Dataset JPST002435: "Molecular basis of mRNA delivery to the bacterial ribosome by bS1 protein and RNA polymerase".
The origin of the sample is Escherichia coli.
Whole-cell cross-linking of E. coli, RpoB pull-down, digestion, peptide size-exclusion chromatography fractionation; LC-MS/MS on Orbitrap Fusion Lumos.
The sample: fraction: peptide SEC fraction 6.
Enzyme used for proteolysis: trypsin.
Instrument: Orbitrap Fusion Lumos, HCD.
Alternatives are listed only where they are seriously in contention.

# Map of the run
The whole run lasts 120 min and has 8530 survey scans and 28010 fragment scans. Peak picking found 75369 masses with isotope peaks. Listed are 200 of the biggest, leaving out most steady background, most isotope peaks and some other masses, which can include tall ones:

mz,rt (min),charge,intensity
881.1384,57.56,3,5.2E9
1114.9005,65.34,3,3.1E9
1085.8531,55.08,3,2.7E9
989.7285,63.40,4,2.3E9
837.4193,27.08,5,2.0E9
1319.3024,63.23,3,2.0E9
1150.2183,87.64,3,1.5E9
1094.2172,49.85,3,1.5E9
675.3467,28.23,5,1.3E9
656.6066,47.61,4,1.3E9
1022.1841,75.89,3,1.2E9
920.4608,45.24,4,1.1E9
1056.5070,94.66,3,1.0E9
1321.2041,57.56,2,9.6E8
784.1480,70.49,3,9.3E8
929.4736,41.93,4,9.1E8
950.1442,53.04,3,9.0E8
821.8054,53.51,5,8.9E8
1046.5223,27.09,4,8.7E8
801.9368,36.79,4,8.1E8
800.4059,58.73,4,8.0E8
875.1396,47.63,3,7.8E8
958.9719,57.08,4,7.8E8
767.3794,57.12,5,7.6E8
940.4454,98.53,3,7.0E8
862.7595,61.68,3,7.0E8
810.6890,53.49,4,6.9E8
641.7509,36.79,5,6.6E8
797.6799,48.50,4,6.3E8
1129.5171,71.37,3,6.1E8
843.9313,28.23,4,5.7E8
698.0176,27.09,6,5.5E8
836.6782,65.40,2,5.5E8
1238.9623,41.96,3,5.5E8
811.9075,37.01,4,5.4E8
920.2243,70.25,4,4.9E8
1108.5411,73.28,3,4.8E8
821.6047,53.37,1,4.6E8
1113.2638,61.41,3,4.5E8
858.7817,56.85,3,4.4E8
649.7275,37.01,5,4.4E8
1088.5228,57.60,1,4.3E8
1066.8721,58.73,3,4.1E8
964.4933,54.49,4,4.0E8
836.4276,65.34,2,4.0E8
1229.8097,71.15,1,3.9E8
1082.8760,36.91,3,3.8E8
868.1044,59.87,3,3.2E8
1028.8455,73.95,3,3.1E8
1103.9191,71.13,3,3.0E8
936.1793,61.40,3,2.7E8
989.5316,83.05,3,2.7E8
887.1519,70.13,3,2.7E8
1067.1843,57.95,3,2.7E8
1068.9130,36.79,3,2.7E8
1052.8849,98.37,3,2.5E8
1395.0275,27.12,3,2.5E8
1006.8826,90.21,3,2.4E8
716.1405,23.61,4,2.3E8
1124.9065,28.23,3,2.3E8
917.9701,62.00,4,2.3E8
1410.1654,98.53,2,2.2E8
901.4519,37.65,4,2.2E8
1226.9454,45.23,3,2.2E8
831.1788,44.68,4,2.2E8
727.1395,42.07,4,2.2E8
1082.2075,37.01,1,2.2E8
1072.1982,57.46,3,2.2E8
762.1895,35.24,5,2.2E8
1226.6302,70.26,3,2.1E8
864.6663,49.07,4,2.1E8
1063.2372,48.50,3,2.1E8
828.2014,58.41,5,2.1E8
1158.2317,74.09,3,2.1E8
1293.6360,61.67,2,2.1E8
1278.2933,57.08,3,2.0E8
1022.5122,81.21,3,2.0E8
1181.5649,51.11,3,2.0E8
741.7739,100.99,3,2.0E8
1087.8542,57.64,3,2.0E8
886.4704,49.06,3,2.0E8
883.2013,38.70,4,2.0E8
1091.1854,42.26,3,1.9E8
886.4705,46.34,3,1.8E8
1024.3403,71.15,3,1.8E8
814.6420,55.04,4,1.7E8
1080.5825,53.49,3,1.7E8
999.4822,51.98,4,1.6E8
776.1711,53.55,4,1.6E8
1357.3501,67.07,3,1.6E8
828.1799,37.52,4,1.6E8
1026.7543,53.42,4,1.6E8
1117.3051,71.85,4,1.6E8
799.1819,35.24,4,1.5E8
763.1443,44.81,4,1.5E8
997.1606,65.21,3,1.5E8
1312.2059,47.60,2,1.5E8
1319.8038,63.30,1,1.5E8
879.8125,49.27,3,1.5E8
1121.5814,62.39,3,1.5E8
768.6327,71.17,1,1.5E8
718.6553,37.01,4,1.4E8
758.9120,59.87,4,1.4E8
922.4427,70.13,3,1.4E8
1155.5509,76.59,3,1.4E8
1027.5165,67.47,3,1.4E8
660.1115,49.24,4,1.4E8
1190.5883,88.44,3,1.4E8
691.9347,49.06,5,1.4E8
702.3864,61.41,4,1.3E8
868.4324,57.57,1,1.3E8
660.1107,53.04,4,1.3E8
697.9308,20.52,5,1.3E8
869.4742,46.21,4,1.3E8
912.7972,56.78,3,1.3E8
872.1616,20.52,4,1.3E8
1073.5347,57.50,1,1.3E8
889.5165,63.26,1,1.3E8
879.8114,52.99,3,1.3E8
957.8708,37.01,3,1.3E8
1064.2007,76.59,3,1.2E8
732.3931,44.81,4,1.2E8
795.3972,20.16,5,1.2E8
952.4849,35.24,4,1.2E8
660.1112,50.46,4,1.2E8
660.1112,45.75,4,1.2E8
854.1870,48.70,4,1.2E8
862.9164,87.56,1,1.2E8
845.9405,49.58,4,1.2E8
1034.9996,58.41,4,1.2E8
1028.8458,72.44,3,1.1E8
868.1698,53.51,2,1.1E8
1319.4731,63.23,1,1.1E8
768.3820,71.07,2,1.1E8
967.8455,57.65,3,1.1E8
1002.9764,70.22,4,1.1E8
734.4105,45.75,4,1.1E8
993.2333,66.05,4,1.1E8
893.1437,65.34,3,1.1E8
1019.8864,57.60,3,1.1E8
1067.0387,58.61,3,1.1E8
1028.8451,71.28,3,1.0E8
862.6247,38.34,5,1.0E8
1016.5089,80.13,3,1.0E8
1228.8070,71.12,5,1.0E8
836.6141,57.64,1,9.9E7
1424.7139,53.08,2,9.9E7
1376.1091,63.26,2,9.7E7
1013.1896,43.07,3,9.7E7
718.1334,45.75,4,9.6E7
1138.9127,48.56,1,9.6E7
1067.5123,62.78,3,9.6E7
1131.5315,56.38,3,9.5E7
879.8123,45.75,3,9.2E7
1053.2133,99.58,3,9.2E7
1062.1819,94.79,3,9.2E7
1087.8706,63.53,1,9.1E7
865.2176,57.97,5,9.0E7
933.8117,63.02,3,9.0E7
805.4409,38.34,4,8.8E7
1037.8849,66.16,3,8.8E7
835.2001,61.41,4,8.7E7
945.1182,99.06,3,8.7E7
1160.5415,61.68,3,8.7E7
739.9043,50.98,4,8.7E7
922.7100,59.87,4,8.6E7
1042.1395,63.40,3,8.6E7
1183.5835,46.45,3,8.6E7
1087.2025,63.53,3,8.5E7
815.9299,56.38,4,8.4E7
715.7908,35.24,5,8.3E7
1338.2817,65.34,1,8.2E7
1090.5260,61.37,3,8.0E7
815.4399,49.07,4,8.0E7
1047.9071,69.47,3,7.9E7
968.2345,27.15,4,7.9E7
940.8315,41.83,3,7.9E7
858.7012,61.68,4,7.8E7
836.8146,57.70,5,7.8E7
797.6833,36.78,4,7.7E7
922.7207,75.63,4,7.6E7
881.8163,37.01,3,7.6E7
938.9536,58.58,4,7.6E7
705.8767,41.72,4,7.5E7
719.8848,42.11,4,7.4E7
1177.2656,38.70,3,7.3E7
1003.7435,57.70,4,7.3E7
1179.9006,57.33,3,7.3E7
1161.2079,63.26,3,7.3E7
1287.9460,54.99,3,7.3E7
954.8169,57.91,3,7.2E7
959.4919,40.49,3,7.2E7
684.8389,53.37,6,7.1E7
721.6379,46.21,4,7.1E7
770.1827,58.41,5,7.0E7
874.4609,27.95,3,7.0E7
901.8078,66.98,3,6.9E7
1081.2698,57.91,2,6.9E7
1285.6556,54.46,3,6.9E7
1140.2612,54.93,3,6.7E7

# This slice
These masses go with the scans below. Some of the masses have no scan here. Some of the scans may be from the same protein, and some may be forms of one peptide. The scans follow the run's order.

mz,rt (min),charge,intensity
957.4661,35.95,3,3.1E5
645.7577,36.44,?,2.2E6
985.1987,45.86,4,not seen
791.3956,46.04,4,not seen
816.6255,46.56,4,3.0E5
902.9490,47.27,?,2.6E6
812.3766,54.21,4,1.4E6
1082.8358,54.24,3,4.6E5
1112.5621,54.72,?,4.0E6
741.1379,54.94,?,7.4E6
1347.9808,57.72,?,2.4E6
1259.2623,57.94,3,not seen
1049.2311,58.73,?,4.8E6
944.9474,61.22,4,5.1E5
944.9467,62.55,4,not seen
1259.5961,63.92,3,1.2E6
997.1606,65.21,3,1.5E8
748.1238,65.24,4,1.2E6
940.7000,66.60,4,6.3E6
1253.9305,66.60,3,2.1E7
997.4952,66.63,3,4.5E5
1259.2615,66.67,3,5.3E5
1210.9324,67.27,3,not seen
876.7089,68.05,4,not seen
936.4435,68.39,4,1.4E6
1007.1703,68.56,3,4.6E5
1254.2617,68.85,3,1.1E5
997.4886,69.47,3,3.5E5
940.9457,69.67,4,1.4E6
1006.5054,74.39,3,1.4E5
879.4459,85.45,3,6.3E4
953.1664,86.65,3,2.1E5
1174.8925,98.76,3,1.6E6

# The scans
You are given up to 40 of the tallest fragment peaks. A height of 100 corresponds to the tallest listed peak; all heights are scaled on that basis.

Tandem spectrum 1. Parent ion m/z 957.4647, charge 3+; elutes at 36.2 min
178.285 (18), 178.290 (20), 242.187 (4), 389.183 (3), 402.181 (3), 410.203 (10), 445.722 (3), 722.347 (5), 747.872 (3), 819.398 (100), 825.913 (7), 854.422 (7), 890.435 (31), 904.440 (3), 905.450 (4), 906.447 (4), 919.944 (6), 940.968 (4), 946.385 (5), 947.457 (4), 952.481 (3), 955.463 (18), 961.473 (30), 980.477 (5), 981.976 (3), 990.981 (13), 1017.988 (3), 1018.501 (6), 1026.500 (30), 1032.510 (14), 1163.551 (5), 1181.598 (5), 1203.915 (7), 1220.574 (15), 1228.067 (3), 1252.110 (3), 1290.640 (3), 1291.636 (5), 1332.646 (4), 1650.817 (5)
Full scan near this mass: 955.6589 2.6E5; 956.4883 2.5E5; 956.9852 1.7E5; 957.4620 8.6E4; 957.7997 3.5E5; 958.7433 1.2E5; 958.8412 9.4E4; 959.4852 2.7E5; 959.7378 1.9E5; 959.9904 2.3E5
Peptide call: GNPTVE(+14.02)AEVHLEGGFVGMAAAPSGASTGSR (confidence 0.20); GNPTVEAE(+14.02)VHLEGGFVGMAAAPSGASTGSR (confidence 0.15)
These differ only in where the modification sits.
Source protein: Enolase (eno, P0A6Q1), if the peptide is right
Ions assigned under the best match: y(8) = 722.35; y(9) = 819.40; y(9)^2 = 410.20; y(10) = 890.44; y(10)^2 = 445.72; y(11) = 961.47; y(12) = 1032.51; y(13) = 1163.55; y(14) = 1220.57; y(21)^2 = 980.48; b(12) = 1290.64; b(16) = 1650.82; b(16)^2 = 825.91; b(17)^2 = 854.42; b(18)^2 = 919.94; b(19)^2 = 955.46; b(20)^2 = 990.98; b(21)^2 = 1026.50; b(20)-H2O^2 = 981.98; b(21)-NH3^2 = 1017.99

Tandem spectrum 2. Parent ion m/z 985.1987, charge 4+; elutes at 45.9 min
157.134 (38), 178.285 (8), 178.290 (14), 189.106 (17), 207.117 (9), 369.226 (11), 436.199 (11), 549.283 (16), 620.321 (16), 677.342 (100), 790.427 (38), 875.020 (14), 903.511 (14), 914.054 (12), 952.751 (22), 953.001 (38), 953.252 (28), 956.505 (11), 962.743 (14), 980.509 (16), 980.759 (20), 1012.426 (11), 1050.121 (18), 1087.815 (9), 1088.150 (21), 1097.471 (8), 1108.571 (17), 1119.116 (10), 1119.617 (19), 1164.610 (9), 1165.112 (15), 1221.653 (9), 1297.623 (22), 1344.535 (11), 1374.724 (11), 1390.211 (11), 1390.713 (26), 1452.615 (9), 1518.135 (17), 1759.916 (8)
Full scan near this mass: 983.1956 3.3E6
Peptide call: NGLHSVC(+57.02)EEASC(+57.02)PNLAEC(+57.02)FNHGTATFMILGAIC(+57.02)TR (confidence 0.90)
Source protein: Lipoyl synthase (lipA, P60718)
Ions assigned: y(3) = 436.20; y(4) = 549.28; y(5) = 620.32; y(6) = 677.34; y(7) = 790.43; y(8) = 903.51; y(23)^2 = 1297.62; b(10) = 1097.47; b(12) = 1344.54; b(26)^2 = 1452.62; b(27)^2 = 1518.14; b(27)^3 = 1012.43; b(28)^3 = 1050.12; b(29)^3 = 1087.82; b(29)^3 M+1 = 1088.15

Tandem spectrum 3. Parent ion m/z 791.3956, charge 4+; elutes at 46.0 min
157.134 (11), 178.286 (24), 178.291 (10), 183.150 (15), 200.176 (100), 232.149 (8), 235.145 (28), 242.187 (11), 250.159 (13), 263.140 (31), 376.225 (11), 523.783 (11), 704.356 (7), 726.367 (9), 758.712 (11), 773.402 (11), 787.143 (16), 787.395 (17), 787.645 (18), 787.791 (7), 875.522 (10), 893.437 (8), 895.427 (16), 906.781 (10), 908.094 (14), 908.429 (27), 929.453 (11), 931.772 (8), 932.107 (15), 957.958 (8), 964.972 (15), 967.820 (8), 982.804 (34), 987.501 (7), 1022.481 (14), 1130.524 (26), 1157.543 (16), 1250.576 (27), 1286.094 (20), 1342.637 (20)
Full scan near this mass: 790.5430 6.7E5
Peptide call: DGKYVLAGEGNKAFTSEEFTHFLEELTK with an M+2 precursor (confidence 0.50); DGKYVLAGEGN(+0.98)KAFTSEEFTHFLEELTK with an M+1 precursor (confidence 0.05)
The extra dalton could be deamidation or an isotope peak.
Source protein: Enolase (eno, P0A6Q1), if the peptide is right
Ions assigned under the best match: y(15)^2 = 929.45; y(16)^2 = 964.97; b(19)^2 = 1022.48; b(8)-NH3 = 787.40

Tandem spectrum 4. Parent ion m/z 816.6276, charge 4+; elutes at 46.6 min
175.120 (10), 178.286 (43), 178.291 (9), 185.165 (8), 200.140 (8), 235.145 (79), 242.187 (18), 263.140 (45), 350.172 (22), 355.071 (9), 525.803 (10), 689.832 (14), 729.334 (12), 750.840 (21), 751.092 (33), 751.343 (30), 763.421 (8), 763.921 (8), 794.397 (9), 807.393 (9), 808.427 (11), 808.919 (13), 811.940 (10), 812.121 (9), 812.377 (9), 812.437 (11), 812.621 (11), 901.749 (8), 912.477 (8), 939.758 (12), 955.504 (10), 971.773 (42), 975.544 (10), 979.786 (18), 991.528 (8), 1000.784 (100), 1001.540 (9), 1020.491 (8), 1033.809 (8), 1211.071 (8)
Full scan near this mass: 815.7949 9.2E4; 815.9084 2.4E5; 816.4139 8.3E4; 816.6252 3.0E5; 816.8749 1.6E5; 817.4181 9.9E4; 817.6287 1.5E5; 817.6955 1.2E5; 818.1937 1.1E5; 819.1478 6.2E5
Peptide call: unidentified

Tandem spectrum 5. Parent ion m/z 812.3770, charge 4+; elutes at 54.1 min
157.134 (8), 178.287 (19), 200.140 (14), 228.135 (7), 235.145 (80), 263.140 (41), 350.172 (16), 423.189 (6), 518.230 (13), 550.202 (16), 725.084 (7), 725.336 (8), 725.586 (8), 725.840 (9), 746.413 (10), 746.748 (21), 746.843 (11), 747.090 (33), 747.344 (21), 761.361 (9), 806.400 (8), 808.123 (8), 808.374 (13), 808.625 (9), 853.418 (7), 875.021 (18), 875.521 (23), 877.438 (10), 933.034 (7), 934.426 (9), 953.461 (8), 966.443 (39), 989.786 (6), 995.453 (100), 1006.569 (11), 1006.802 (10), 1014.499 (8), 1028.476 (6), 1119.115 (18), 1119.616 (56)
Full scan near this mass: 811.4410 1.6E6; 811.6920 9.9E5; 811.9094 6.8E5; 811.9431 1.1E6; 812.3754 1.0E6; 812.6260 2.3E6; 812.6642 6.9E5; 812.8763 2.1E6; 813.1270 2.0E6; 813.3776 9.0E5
Peptide call: YVSPDEFDEMKAEALAMGFTHAAC(+57.02)GPFVR (confidence 0.90)
Source protein: Lipoyl synthase (lipA, P60718)
Ions assigned: y(7) = 806.40; y(8) = 877.44; y(9) = 1014.50; y(13)^2 = 725.84; y(14)^2 = 761.36; y(16)^2 = 853.42; y(18)^2 = 953.46; y(26)^3 = 966.44; y(26)^4 = 725.08; y(27)^3 = 995.45; y(27)^4 = 746.84; y(28)^3 = 1028.48; b(2) = 263.14; b(3) = 350.17; a(2) = 235.15; precursor-NH3^4 = 808.12; int KA = 200.14; y(26)^4 M+1 = 725.34; y(26)^4 M+2 = 725.59; y(27)^4 M+1 = 747.09; y(27)^4 M+2 = 747.34; precursor-NH3^4 M+1 = 808.37; precursor-NH3^4 M+2 = 808.63

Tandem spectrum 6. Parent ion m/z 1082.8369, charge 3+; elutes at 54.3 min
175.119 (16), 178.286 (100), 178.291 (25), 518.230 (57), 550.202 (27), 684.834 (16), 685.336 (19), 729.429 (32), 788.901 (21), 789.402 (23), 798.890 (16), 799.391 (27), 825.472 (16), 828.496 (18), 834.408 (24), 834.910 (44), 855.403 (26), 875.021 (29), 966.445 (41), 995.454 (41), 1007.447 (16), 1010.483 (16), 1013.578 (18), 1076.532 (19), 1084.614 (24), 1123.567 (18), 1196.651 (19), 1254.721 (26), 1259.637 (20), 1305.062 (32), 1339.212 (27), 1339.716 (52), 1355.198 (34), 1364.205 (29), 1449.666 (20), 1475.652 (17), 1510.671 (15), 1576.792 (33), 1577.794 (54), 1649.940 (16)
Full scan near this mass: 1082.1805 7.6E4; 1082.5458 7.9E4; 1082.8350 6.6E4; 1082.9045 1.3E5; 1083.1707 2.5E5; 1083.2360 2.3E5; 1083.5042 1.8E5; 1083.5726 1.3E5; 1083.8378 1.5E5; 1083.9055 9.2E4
Peptide call: YVSPDEFDEMKAEALAMGFTHAAC(+57.02)GPFVR (confidence 0.60)
Source protein: Lipoyl synthase (lipA, P60718), if the peptide is right
Ions assigned: y(1) = 175.12; y(26)^3 = 966.45; y(27)^3 = 995.45

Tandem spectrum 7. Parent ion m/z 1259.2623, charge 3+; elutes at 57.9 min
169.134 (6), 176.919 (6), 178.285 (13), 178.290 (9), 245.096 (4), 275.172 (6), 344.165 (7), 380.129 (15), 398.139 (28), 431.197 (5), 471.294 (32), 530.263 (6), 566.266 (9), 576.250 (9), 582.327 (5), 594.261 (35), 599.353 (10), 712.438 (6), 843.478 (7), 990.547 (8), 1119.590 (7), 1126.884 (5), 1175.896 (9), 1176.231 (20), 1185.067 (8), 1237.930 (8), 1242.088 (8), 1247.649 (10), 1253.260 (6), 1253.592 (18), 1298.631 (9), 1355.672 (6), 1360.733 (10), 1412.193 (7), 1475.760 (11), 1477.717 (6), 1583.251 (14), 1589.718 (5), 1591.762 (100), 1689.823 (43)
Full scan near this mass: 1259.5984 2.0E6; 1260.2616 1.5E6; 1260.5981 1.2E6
Peptide call: YSM(+15.99)PVPMMNIINGGEHADNNVDIQEFMIQPVGAK (confidence 0.99)
Source protein: Enolase (eno, P0A6Q1)
Ions assigned: y(3) = 275.17; y(5) = 471.29; y(6) = 599.35; y(7) = 712.44; y(8) = 843.48; y(9) = 990.55; y(10) = 1119.59; y(11) = 1247.65; y(12) = 1360.73; y(13) = 1475.76; y(22)^2 = 1185.07; y(23)^2 = 1242.09; y(24)^2 = 1298.63; y(26)^2 = 1412.19; y(27)^2 = 1477.72; y(29)^2 = 1591.76; y(31)^2 = 1689.82; y(31)^3 = 1126.88; y(32)^3 = 1175.90; b(3) = 398.14; b(5) = 594.26; y(6)-NH3 = 582.33; y(29)-NH3^2 = 1583.25; b(3)-H2O = 380.13; b(4)-CH4SO = 431.20; b(5)-CH4SO = 530.26; b(5)-H2O = 576.25; a(5) = 566.27; precursor-CH4SO^3 = 1237.93; precursor-H2O^3 = 1253.26; precursor-NH3^3 = 1253.59; int M(+15.99)P = 245.10; int M(+15.99)PV = 344.17; y(32)^3 M+1 = 1176.23

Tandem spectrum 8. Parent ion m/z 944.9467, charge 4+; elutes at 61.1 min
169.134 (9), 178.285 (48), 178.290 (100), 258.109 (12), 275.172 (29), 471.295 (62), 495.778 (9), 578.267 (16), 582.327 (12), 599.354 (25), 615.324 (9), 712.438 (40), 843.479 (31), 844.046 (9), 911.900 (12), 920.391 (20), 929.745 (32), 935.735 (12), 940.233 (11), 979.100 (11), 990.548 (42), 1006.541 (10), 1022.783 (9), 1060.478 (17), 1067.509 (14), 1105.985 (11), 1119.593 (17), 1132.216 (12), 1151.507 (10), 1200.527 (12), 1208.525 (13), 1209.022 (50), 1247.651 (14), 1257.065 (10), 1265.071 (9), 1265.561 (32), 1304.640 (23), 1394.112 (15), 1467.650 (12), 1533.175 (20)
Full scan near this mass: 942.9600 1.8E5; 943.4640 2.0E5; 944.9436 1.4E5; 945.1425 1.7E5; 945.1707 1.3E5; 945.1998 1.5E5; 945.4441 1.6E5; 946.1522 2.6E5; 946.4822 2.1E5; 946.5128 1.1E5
Peptide call: YSMPVPMM(+15.99)NIIN(+0.98)GGEHADNNVDIQEFMIQPVGAK (confidence 0.30); YSMPVPM(+15.99)MNIIN(+0.98)GGEHADNNVDIQEFMIQPVGAK (confidence 0.30); YSMPVPM(+15.99)MN(+0.98)IINGGEHADNNVDIQEFMIQPVGAK (confidence 0.05); YSMPVPM(+15.99)MNIINGGEHADN(+0.98)NVDIQEFMIQPVGAK (confidence 0.05)
These differ only in where the modification sits.
Source protein: Enolase (eno, P0A6Q1), if the peptide is right
Ions assigned under the best match: y(3) = 275.17; y(5) = 471.30; y(6) = 599.35; y(7) = 712.44; y(8) = 843.48; y(9) = 990.55; y(9)^2 = 495.78; y(10) = 1119.59; y(11) = 1247.65; b(5) = 578.27; b(21)^2 = 1151.51; b(22)^2 = 1209.02; b(23)^2 = 1265.56; b(25)^2 = 1394.11; b(26)^2 = 1467.65; b(27)^2 = 1533.18; y(6)-NH3 = 582.33; y(11)-H2O^2 = 615.32; int QE = 258.11

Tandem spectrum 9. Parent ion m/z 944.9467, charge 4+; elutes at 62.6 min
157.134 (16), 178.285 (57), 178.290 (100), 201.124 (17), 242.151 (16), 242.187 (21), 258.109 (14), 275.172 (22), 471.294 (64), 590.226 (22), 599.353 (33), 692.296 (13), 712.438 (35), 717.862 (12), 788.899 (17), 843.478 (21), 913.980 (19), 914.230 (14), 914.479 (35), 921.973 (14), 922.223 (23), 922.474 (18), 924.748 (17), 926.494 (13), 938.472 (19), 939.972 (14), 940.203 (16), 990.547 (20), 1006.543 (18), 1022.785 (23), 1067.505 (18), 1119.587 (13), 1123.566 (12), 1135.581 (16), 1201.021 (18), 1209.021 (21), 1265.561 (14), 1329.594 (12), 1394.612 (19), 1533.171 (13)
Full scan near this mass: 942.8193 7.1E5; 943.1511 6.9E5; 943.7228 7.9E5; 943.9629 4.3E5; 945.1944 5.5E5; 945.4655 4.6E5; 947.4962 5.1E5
Peptide call: YSMPVPMM(+15.99)NIIN(+0.98)GGEHADNNVDIQEFMIQPVGAK (confidence 0.40); YSMPVPM(+15.99)MNIINGGEHADNN(+0.98)VDIQEFMIQPVGAK (confidence 0.10); YSMPVPMM(+15.99)NIINGGEHADNN(+0.98)VDIQEFMIQPVGAK (confidence 0.10); YSMPVPMM(+15.99)N(+0.98)IINGGEHADNNVDIQEFMIQPVGAK (confidence 0.10)
These differ only in where the modification sits.
Source protein: Enolase (eno, P0A6Q1), if the peptide is right
Ions assigned under the best match: y(3) = 275.17; y(5) = 471.29; y(6) = 599.35; y(7) = 712.44; y(8) = 843.48; y(9) = 990.55; y(10) = 1119.59; b(22)^2 = 1209.02; b(23)^2 = 1265.56; b(24)^2 = 1329.59; b(27)^2 = 1533.17; y(2)-NH3 = 201.12

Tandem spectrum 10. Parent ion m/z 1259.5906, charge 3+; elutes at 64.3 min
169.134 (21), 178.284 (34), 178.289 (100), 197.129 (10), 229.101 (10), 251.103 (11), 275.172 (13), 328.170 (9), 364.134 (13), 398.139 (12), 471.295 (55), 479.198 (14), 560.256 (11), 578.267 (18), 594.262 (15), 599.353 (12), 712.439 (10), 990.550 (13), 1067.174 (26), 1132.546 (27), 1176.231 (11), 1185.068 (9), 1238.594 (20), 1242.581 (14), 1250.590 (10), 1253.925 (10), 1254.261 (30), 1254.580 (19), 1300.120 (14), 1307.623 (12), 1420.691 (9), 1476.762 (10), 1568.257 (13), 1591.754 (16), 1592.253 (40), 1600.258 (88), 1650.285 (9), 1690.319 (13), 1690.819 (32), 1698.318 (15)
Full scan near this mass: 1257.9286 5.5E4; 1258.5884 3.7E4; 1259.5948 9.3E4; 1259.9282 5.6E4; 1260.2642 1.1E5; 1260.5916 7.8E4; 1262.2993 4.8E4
Against scan 7, this peptide measures about 0.98 Da heavier. The peaks in common include that scan's y(3), y(5), y(6), y(7), y(9) and y(22)^2. Shifted by that mass, divided by the ion's charge: scan 7's y(23)^2 to 1242.58, y(32)^3 to 1176.23.
Peptide call: YSMPVPMM(+15.99)NIIN(+0.98)GGEHADNNVDIQEFMIQPVGAK (confidence 0.50); YSMPVPM(+15.99)MNIIN(+0.98)GGEHADNNVDIQEFMIQPVGAK (confidence 0.35)
These differ only in where the modification sits.
Source protein: Enolase (eno, P0A6Q1)
Ions assigned under the best match: y(3) = 275.17; y(5) = 471.30; y(6) = 599.35; y(7) = 712.44; y(9) = 990.55; y(22)^2 = 1185.07; y(23)^2 = 1242.58; y(29)^2 = 1600.26; y(31)^2 = 1698.32; y(31)^3 = 1132.55; y(32)^3 = 1176.23; b(2) = 251.10; b(4) = 479.20; b(5) = 578.27; y(29)-CH4SO^2 = 1568.26; b(3)-H2O = 364.13; b(5)-H2O = 560.26; precursor-NH3^3 = 1253.93; int MPV = 328.17; precursor-NH3^3 M+1 = 1254.26

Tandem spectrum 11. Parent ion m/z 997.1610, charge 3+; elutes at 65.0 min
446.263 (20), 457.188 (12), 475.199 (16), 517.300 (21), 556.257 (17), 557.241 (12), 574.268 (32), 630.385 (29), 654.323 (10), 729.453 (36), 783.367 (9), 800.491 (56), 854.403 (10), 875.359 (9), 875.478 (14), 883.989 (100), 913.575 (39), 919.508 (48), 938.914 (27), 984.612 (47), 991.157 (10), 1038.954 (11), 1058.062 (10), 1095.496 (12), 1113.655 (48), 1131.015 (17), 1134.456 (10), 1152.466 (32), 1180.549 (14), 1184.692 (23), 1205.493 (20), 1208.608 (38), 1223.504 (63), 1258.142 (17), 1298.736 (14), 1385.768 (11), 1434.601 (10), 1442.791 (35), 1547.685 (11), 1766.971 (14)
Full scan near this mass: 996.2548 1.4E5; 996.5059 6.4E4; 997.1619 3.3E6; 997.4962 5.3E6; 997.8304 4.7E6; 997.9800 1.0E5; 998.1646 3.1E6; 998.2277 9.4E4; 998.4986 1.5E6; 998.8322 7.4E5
Peptide call: GMNTAVGDEGGYAPNLGSNAEALAVIAEAVK (confidence 0.99)
Source protein: Enolase (eno, P0A6Q1)
Ions assigned: y(4) = 446.26; y(5) = 517.30; y(6) = 630.39; y(7) = 729.45; y(8) = 800.49; y(9) = 913.58; y(10) = 984.61; y(11) = 1113.66; y(12) = 1184.69; y(13) = 1298.74; y(14) = 1385.77; y(15) = 1442.79; y(18) = 1766.97; y(18)^2 = 883.99; y(19)^2 = 919.51; y(22)^2 = 1058.06; y(25)^2 = 1208.61; y(26)^2 = 1258.14; b(5) = 475.20; b(6) = 574.27; b(9) = 875.36; b(12) = 1152.47; b(13) = 1223.50; b(15) = 1434.60; b(16) = 1547.69; y(18)-NH3^2 = 875.48; b(5)-H2O = 457.19; b(6)-H2O = 556.26; b(6)-NH3 = 557.24; b(12)-H2O = 1134.46; b(13)-H2O = 1205.49; precursor-H2O^3 = 991.16

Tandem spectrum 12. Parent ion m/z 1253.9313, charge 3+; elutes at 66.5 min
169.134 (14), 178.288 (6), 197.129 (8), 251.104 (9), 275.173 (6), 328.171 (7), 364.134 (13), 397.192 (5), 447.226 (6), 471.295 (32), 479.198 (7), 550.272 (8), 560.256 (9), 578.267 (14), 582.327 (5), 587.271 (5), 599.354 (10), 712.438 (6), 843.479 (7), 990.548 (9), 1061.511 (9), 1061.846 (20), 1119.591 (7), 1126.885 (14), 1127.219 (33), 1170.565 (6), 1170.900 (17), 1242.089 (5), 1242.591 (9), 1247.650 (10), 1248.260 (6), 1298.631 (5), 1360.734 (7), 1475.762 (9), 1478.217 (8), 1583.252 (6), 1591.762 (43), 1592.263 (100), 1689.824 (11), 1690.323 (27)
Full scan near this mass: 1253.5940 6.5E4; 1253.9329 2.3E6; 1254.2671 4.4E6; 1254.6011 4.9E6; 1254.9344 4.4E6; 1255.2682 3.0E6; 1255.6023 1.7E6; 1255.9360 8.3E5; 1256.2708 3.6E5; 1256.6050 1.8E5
Relative to scan 7, the neutral mass is about 15.99 Da lighter. The peaks in common include scan 7's y(11), y(12), y(13), y(23)^2, y(24)^2, y(29)^2, y(31)^2 and y(31)^3. Moved by the same mass, divided by the ion's charge: scan 7's b(5) to 578.27, y(32)^3 to 1170.57.
Peptide call: YSMPVPMMNIINGGEHADNNVDIQEFMIQPVGAK (confidence 0.90)
Source protein: Enolase (eno, P0A6Q1)
Ions assigned: y(3) = 275.17; y(5) = 471.30; y(6) = 599.35; y(7) = 712.44; y(8) = 843.48; y(9) = 990.55; y(10) = 1119.59; y(11) = 1247.65; y(12) = 1360.73; y(13) = 1475.76; y(23)^2 = 1242.09; y(24)^2 = 1298.63; y(29)^2 = 1591.76; y(31)^2 = 1689.82; y(31)^3 = 1126.89; y(32)^3 = 1170.57; b(2) = 251.10; b(4) = 479.20; b(5) = 578.27; y(6)-NH3 = 582.33; y(29)-NH3^2 = 1583.25; b(3)-H2O = 364.13; b(5)-H2O = 560.26; a(5) = 550.27; precursor-NH3^3 = 1248.26; int PV-CO = 169.13; int PV = 197.13; int MPV = 328.17; int PMMNI = 587.27; y(31)^3 M+1 = 1127.22; y(32)^3 M+1 = 1170.90; y(23)^2 M+1 = 1242.59; y(29)^2 M+1 = 1592.26; y(31)^2 M+1 = 1690.32

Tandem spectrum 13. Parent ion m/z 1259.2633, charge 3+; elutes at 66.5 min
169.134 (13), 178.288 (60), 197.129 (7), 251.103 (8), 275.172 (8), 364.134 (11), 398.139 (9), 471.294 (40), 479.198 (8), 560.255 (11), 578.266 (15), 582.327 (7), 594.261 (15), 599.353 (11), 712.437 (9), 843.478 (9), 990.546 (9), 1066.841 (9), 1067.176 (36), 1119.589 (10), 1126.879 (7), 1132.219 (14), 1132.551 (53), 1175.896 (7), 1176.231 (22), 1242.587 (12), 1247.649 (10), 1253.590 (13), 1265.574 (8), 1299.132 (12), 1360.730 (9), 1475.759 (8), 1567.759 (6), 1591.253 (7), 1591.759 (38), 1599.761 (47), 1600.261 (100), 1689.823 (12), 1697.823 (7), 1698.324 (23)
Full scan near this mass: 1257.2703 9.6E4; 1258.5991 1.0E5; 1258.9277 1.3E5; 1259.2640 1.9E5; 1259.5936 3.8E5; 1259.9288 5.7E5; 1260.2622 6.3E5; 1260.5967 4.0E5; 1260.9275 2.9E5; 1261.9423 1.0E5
The same precursor as scan 7, but 9 min later. A modification may sit on another residue here, which would move the fragments between the two sites. The peaks in common include that scan's y(7), y(8), y(9), y(10), y(11), y(12), y(13) and y(32)^3.
Peptide call: YSMPVPMM(+15.99)NIINGGEHADNNVDIQEFMIQPVGAK (confidence 0.50); YSMPVPM(+15.99)MNIINGGEHADNNVDIQEFMIQPVGAK (confidence 0.35)
These differ only in where the modification sits.
Source protein: Enolase (eno, P0A6Q1)
Ions assigned under the best match: y(3) = 275.17; y(5) = 471.29; y(6) = 599.35; y(7) = 712.44; y(8) = 843.48; y(9) = 990.55; y(10) = 1119.59; y(11) = 1247.65; y(12) = 1360.73; y(13) = 1475.76; y(29)^2 = 1599.76; y(31)^2 = 1697.82; y(31)^3 = 1132.22; y(32)^3 = 1175.90; b(2) = 251.10; b(4) = 479.20; b(5) = 578.27; y(6)-NH3 = 582.33; y(29)-CH4SO^2 = 1567.76; y(29)-NH3^2 = 1591.25; b(3)-H2O = 364.13; b(5)-H2O = 560.26; precursor-NH3^3 = 1253.59; y(31)^3 M+1 = 1132.55; y(32)^3 M+1 = 1176.23; y(29)^2 M+1 = 1600.26; y(31)^2 M+1 = 1698.32

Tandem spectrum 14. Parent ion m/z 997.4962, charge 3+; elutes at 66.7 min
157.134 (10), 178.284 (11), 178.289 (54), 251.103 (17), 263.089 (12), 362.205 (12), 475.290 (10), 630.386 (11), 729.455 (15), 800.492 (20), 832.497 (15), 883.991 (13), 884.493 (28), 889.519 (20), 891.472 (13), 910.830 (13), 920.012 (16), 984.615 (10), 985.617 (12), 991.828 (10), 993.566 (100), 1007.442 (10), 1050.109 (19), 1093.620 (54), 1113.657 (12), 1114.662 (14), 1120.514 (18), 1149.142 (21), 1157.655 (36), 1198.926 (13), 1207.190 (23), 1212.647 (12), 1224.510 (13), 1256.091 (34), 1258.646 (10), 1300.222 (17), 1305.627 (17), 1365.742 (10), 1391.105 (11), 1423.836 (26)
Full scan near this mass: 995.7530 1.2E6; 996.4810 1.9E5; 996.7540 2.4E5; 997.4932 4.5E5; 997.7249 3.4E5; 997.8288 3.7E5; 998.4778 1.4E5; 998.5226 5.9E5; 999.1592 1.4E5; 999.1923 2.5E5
Peptide call: GMNTAVGDEGGYAPNLGSNAEALAVIAEAVK with an M+1 precursor (confidence 0.55)
Source protein: Enolase (eno, P0A6Q1), if the peptide is right
Ions assigned: y(6) = 630.39; y(7) = 729.46; y(8) = 800.49; y(10) = 984.62; y(11) = 1113.66; y(18)^2 = 883.99; y(18)^2 M+1 = 884.49; y(10) M+1 = 985.62; y(11) M+1 = 1114.66

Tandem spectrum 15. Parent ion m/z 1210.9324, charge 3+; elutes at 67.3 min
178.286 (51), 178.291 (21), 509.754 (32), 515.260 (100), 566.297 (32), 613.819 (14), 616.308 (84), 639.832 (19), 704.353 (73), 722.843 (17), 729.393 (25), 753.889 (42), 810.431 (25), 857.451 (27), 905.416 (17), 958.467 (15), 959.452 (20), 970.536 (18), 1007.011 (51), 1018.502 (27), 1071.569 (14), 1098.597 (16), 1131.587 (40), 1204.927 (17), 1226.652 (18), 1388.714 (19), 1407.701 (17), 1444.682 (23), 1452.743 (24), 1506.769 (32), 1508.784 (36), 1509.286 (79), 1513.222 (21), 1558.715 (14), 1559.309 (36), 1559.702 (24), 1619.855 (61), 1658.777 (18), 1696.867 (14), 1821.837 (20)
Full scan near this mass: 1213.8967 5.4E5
Peptide call: unassigned

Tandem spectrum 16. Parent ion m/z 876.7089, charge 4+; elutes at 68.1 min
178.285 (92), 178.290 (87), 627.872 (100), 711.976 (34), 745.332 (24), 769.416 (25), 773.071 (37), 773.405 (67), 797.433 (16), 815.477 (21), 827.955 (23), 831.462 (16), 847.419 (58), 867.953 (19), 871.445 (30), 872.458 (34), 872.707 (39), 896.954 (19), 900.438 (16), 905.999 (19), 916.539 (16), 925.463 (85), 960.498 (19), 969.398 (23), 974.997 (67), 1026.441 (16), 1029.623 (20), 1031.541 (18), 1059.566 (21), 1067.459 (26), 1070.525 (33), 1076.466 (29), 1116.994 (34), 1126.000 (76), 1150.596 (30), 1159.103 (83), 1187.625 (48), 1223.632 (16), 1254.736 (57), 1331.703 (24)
Peptide call: AVGWAALQYVQPGTIVGVGTGSTAAHFIDALGTM(+15.99)K (confidence 0.90)
Source protein: Ribose-5-phosphate isomerase A (rpiA, P0A7Z2)
Ions assigned: y(17)^2 = 847.42; y(18)^2 = 896.95; y(19)^2 = 925.46; y(20)^2 = 975.00; y(21)^2 = 1031.54; y(24)^2 = 1159.10; y(24)^3 = 773.07; b(8) = 797.43; b(9) = 960.50; b(10) = 1059.57; b(11) = 1187.63; y(24)-NH3^2 = 1150.60; precursor-NH3^4 = 872.46; y(24)^3 M+1 = 773.41; precursor-NH3^4 M+1 = 872.71

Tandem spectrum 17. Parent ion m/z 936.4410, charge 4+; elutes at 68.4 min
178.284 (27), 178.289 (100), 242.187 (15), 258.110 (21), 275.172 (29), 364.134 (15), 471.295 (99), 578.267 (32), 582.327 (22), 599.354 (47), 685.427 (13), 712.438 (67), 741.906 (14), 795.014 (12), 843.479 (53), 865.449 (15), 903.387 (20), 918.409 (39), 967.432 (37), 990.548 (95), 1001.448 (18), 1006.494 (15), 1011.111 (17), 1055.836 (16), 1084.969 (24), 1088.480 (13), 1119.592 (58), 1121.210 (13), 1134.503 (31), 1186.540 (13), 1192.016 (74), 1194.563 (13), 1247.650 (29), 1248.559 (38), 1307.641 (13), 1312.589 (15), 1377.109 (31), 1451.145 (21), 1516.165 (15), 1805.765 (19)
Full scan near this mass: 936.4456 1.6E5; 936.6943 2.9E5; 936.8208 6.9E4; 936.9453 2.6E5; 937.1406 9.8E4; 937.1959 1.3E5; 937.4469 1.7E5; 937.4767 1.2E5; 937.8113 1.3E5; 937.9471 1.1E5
Peptide call: YSMPVPMMNIINGGEHADN(-17.03)NVDIQEFMIQPVGAK (confidence 0.10); YSMPVPMMNIINGGEHADNN(-17.03)VDIQEFMIQPVGAK (confidence 0.10); YSMPVPMMNIIN(-17.03)GGEHADNNVDIQEFMIQPVGAK (confidence 0.10); YSMPVPMMN(-17.03)IINGGEHADNNVDIQEFMIQPVGAK (confidence 0.10)
These differ only in where the modification sits.
Source protein: Enolase (eno, P0A6Q1), if the peptide is right
Ions assigned under the best match: y(3) = 275.17; y(5) = 471.30; y(6) = 599.35; y(7) = 712.44; y(8) = 843.48; y(9) = 990.55; y(10) = 1119.59; y(11) = 1247.65; y(29)^3 = 1055.84; y(31)^3 = 1121.21; b(5) = 578.27; b(20)^2 = 1084.97; b(21)^2 = 1134.50; b(22)^2 = 1192.02; b(23)^2 = 1248.56; b(24)^2 = 1312.59; b(25)^2 = 1377.11; b(27)^2 = 1516.17; y(6)-NH3 = 582.33; b(3)-H2O = 364.13; int QE = 258.11

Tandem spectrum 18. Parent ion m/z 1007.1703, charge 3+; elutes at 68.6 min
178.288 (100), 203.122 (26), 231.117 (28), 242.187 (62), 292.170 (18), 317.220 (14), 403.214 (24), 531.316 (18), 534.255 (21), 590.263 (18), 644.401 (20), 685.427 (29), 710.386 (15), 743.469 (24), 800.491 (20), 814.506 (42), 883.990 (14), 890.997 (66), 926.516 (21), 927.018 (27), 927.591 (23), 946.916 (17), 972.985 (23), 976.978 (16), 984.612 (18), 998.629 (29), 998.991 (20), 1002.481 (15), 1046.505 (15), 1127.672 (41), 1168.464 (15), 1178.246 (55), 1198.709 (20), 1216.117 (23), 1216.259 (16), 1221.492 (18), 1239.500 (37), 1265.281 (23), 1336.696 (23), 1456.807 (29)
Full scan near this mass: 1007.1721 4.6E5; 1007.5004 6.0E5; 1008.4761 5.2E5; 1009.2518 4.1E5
Peptide call: GM(+15.99)NTAVGDEGGYAPNLGSNAEALAVIAE(+14.02)AVK (confidence 0.40)
Source protein: Enolase (eno, P0A6Q1), if the peptide is right
Ions assigned: y(3) = 317.22; y(5) = 531.32; y(6) = 644.40; y(7) = 743.47; y(8) = 814.51; y(9) = 927.59; y(10) = 998.63; y(11) = 1127.67; y(12) = 1198.71; y(15) = 1456.81; y(18)^2 = 891.00; y(19)^2 = 926.52; b(6) = 590.26; b(12) = 1168.46; b(13) = 1239.50; b(13)-H2O = 1221.49; y(19)^2 M+1 = 927.02

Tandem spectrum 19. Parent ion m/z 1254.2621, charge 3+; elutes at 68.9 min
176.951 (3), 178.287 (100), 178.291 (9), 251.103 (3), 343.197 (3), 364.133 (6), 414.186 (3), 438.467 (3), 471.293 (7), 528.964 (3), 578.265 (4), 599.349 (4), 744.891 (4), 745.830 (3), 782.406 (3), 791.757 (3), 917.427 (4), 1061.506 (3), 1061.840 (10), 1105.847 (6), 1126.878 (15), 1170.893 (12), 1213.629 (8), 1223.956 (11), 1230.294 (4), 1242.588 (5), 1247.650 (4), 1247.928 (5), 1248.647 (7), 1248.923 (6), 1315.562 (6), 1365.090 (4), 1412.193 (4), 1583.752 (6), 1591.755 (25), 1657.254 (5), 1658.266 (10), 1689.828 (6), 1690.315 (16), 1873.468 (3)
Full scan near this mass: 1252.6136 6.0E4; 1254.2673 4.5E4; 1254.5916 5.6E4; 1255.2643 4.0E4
Peptide call: YSMPVPMMNIINGGEHADNNVDIQEFMIQPVGAK with an M+1 precursor (confidence 0.55)
Source protein: Enolase (eno, P0A6Q1), if the peptide is right
Ions assigned: y(5) = 471.29; y(6) = 599.35; y(11) = 1247.65; y(26)^2 = 1412.19; y(29)^2 = 1591.76; y(31)^2 = 1689.83; y(31)^3 = 1126.88; b(2) = 251.10; b(5) = 578.27; b(3)-H2O = 364.13; precursor-H2O^3 = 1247.93; y(11) M+1 = 1248.65

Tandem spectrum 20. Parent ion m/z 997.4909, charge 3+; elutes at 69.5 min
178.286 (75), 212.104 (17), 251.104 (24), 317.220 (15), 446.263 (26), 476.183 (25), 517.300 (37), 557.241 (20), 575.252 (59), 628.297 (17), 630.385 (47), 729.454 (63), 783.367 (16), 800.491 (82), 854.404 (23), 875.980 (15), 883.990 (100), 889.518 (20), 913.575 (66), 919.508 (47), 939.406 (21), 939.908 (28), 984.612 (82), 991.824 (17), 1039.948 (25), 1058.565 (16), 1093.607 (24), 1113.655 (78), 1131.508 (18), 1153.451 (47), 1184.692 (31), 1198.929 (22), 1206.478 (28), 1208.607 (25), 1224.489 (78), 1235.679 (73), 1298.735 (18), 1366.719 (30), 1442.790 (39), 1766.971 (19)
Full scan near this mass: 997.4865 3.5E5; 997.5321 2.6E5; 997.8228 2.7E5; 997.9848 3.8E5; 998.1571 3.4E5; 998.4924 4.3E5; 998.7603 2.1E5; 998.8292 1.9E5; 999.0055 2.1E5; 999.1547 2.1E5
Against scan 11, the neutral mass is about 0.99 Da heavier. The peaks in common include scan 11's y(11), y(12), y(13), y(15), y(18), y(18)^2, y(19)^2 and y(25)^2. Shifted by that mass: scan 11's b(5) to 476.18, b(6) to 575.25, b(12) to 1153.45, b(13) to 1224.49.
Peptide call: GMN(+0.98)TAVGDEGGYAPNLGSNAEALAVIAEAVK (confidence 0.90)
Source protein: Enolase (eno, P0A6Q1)
Ions assigned: y(3) = 317.22; y(4) = 446.26; y(5) = 517.30; y(6) = 630.39; y(7) = 729.45; y(8) = 800.49; y(9) = 913.58; y(10) = 984.61; y(11) = 1113.66; y(12) = 1184.69; y(13) = 1298.74; y(15) = 1442.79; y(18) = 1766.97; y(18)^2 = 883.99; y(19)^2 = 919.51; y(25)^2 = 1208.61; b(5) = 476.18; b(6) = 575.25; b(12) = 1153.45; b(13) = 1224.49; b(6)-H2O = 557.24; b(13)-H2O = 1206.48; int PN = 212.10

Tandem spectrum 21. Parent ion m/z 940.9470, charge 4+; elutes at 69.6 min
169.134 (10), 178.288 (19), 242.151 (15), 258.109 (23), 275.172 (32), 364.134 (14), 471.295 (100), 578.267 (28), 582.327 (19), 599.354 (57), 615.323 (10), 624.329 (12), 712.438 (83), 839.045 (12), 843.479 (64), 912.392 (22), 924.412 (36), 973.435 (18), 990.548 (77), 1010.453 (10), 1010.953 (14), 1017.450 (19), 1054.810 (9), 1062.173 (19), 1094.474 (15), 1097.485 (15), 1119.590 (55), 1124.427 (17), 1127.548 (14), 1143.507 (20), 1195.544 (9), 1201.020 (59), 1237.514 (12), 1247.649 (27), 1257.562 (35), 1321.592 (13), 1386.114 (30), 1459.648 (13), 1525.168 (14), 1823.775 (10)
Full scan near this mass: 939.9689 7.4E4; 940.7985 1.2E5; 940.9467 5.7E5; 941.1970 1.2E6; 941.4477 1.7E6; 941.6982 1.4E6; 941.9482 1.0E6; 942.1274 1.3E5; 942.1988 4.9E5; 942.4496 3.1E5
Compared with scan 12, this peptide measures about 0.99 Da heavier. Shared peaks include scan 12's y(3), y(5), y(6), y(7), y(8), y(9), y(10) and y(11).
Peptide call: YSMPVPMMNIIN(+0.98)GGEHADNNVDIQEFMIQPVGAK (confidence 0.50); YSMPVPMMN(+0.98)IINGGEHADNNVDIQEFMIQPVGAK (confidence 0.10); YSMPVPMMNIINGGEHADN(+0.98)NVDIQEFMIQPVGAK (confidence 0.10); YSMPVPMMNIINGGEHADNN(+0.98)VDIQEFMIQPVGAK (confidence 0.05)
These differ only in where the modification sits.
Source protein: Enolase (eno, P0A6Q1), if the peptide is right
Ions assigned under the best match: y(3) = 275.17; y(5) = 471.30; y(6) = 599.35; y(7) = 712.44; y(8) = 843.48; y(9) = 990.55; y(10) = 1119.59; y(11) = 1247.65; y(11)^2 = 624.33; b(5) = 578.27; b(21)^2 = 1143.51; b(22)^2 = 1201.02; b(23)^2 = 1257.56; b(24)^2 = 1321.59; b(25)^2 = 1386.11; b(26)^2 = 1459.65; b(27)^2 = 1525.17; y(6)-NH3 = 582.33; y(11)-H2O^2 = 615.32; b(3)-H2O = 364.13; int IQ = 242.15; int QE = 258.11

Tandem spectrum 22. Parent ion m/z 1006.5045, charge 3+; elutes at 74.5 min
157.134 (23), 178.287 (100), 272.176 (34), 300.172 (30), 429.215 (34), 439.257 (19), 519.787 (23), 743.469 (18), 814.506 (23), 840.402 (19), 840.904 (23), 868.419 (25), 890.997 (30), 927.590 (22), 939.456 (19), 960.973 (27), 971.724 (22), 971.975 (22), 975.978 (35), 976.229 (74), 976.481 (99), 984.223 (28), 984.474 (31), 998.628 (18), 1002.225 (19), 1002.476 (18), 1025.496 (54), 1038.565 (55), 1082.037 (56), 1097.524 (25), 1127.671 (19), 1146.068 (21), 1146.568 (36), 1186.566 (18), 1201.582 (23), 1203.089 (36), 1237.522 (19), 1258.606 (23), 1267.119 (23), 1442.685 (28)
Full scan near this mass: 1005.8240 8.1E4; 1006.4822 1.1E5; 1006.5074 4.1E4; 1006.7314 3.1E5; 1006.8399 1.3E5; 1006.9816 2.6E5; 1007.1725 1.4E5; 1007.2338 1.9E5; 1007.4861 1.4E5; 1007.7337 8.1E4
Peptide call: no reliable match

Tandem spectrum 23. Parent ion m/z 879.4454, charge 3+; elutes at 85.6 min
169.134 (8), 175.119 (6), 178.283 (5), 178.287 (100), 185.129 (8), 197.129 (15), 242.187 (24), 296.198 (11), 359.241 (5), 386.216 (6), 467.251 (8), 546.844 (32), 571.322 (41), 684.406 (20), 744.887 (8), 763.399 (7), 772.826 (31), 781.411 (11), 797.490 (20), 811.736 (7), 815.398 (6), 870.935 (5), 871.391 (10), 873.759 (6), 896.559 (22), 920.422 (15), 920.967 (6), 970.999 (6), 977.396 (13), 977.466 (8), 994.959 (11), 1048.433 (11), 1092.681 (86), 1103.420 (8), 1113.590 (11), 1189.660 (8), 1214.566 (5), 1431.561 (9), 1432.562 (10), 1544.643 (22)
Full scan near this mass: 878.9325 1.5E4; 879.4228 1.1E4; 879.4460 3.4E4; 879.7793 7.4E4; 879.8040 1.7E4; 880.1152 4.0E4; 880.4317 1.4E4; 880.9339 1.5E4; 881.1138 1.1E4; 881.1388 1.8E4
Peptide call: ALEDM(+15.99)GFYC(+57.02)VDNLPVVLLPDLAR (confidence 0.90)
Source protein: RNase adapter protein RapZ (rapZ, P0A896)
Ions assigned: y(1) = 175.12; y(3) = 359.24; y(5) = 571.32; y(6) = 684.41; y(7) = 797.49; y(8) = 896.56; y(10) = 1092.68; y(10)^2 = 546.84; b(2) = 185.13; b(9) = 1103.42; b(12) = 1431.56; b(13) = 1544.64; int PV-CO = 169.13; int PV = 197.13; int PVV = 296.20; b(12) M+1 = 1432.56

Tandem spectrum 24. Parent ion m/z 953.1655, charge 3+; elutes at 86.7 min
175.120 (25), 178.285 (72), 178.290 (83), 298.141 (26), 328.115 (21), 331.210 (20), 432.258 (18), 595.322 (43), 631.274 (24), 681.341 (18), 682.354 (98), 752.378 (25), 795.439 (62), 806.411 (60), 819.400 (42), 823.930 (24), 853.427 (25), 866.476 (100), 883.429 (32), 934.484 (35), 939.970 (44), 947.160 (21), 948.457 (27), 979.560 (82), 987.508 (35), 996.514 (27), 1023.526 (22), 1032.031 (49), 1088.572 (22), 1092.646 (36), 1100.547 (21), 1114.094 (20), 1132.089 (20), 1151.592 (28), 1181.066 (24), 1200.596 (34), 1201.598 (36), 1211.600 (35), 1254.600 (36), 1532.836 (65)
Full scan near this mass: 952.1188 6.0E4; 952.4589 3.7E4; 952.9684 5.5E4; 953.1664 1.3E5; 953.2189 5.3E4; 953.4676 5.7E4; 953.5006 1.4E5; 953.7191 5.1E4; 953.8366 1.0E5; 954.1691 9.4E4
Peptide call: DMHALLATVQASSPDDLLLAISYTGVR (confidence 0.99)
Source protein: Uncharacterized HTH-type transcriptional regulator YfhH (yfhH, P37767)
Ions assigned: y(1) = 175.12; y(3) = 331.21; y(4) = 432.26; y(5) = 595.32; y(6) = 682.35; y(7) = 795.44; y(8) = 866.48; y(9) = 979.56; y(10) = 1092.65; y(14) = 1532.84; b(6) = 681.34; b(7) = 752.38; b(8) = 853.43; b(11) = 1151.59; b(17)^2 = 883.43; b(18)^2 = 939.97; b(19)^2 = 996.51; b(20)^2 = 1032.03; b(21)^2 = 1088.57; b(22)^2 = 1132.09; b(9)-H2O = 934.48; b(19)-H2O^2 = 987.51; b(20)-NH3^2 = 1023.53; precursor-H2O^3 = 947.16; int PDD = 328.12

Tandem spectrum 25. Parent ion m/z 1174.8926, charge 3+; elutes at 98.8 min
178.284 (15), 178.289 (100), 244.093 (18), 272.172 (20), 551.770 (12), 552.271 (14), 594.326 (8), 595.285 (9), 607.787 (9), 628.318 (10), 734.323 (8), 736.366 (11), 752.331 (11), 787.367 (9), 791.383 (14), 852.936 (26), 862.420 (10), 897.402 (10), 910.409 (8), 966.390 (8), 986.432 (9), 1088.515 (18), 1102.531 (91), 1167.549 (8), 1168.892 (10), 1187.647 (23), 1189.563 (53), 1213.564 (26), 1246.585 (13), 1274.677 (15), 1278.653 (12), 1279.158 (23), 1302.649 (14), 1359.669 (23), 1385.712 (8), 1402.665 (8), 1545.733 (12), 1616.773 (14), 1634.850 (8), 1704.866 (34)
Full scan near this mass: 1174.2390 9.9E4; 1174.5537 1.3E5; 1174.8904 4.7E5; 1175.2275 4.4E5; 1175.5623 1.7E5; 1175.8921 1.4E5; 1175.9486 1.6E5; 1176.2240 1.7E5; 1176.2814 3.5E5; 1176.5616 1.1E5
Peptide call: NMPESPEIFEQAMSNLPDAFSPQLLFLDADR (confidence 0.60)
Source protein: RNase adapter protein RapZ (rapZ, P0A896), if the peptide is right
Ions assigned: y(6) = 736.37; y(10) = 1187.65; y(10)^2 = 594.33; y(11) = 1274.68; y(15) = 1704.87; y(15)^2 = 852.94; precursor-H2O^3 = 1168.89

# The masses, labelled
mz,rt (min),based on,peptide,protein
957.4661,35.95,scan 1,GNPTVE(+14.02)AEVHLEGGFVGMAAAPSGASTGSR (only a guess),"eno, if the peptide is right"
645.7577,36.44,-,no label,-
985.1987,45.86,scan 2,NGLHSVC(+57.02)EEASC(+57.02)PNLAEC(+57.02)FNHGTATFMILGAIC(+57.02)TR,lipA
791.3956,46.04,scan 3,DGKYVLAGEGNKAFTSEEFTHFLEELTK with an M+2 precursor (only a guess),"eno, if the peptide is right"
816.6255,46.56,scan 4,no label,-
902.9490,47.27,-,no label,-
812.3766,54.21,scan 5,YVSPDEFDEMKAEALAMGFTHAAC(+57.02)GPFVR,lipA
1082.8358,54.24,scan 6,YVSPDEFDEMKAEALAMGFTHAAC(+57.02)GPFVR (uncertain),"lipA, if the peptide is right"
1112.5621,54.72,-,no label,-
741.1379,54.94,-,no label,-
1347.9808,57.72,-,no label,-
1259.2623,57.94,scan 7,YSM(+15.99)PVPMMNIINGGEHADNNVDIQEFMIQPVGAK,eno
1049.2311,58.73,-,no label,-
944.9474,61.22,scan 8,YSMPVPMM(+15.99)NIIN(+0.98)GGEHADNNVDIQEFMIQPVGAK (only a guess),"eno, if the peptide is right"
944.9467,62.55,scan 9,YSMPVPMM(+15.99)NIIN(+0.98)GGEHADNNVDIQEFMIQPVGAK (only a guess),"eno, if the peptide is right"
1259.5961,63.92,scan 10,YSMPVPMM(+15.99)NIIN(+0.98)GGEHADNNVDIQEFMIQPVGAK (site uncertain),eno
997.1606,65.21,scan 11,GMNTAVGDEGGYAPNLGSNAEALAVIAEAVK,eno
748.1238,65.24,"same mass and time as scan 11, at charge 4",GMNTAVGDEGGYAPNLGSNAEALAVIAEAVK,eno
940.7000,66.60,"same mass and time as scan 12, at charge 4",YSMPVPMMNIINGGEHADNNVDIQEFMIQPVGAK,eno
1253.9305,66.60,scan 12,YSMPVPMMNIINGGEHADNNVDIQEFMIQPVGAK,eno
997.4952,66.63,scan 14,GMNTAVGDEGGYAPNLGSNAEALAVIAEAVK with an M+1 precursor (uncertain),"eno, if the peptide is right"
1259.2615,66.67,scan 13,YSMPVPMM(+15.99)NIINGGEHADNNVDIQEFMIQPVGAK (site uncertain),eno
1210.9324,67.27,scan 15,no label,-
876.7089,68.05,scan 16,AVGWAALQYVQPGTIVGVGTGSTAAHFIDALGTM(+15.99)K,rpiA
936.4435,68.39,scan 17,YSMPVPMMNIINGGEHADN(-17.03)NVDIQEFMIQPVGAK (only a guess),"eno, if the peptide is right"
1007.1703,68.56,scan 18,GM(+15.99)NTAVGDEGGYAPNLGSNAEALAVIAE(+14.02)AVK (only a guess),"eno, if the peptide is right"
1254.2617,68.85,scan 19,YSMPVPMMNIINGGEHADNNVDIQEFMIQPVGAK with an M+1 precursor (uncertain),"eno, if the peptide is right"
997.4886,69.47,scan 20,GMN(+0.98)TAVGDEGGYAPNLGSNAEALAVIAEAVK,eno
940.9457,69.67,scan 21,YSMPVPMMNIIN(+0.98)GGEHADNNVDIQEFMIQPVGAK (uncertain),"eno, if the peptide is right"
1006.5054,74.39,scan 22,no label,-
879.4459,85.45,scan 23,ALEDM(+15.99)GFYC(+57.02)VDNLPVVLLPDLAR,rapZ
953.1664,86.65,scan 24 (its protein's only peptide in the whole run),DMHALLATVQASSPDDLLLAISYTGVR,yfhH (rests on one peptide)
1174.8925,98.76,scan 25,NMPESPEIFEQAMSNLPDAFSPQLLFLDADR (uncertain),"rapZ, if the peptide is right"

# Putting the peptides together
- Scans 2 and 5: 2 peptides of Lipoyl synthase (lipA, P60718). These scans cover residues 62-96 and 278-306 of its 321 residues. Scan 6 may belong here too.
- Scans 7, 10, 11, 12, 13 and 20: 2 peptides of Enolase (eno, P0A6Q1). These scans cover residues 144-177 and 201-231 of its 432 residues. Scans 1, 3, 8, 9, 14, 17, 18, 19 and 21 may belong here too.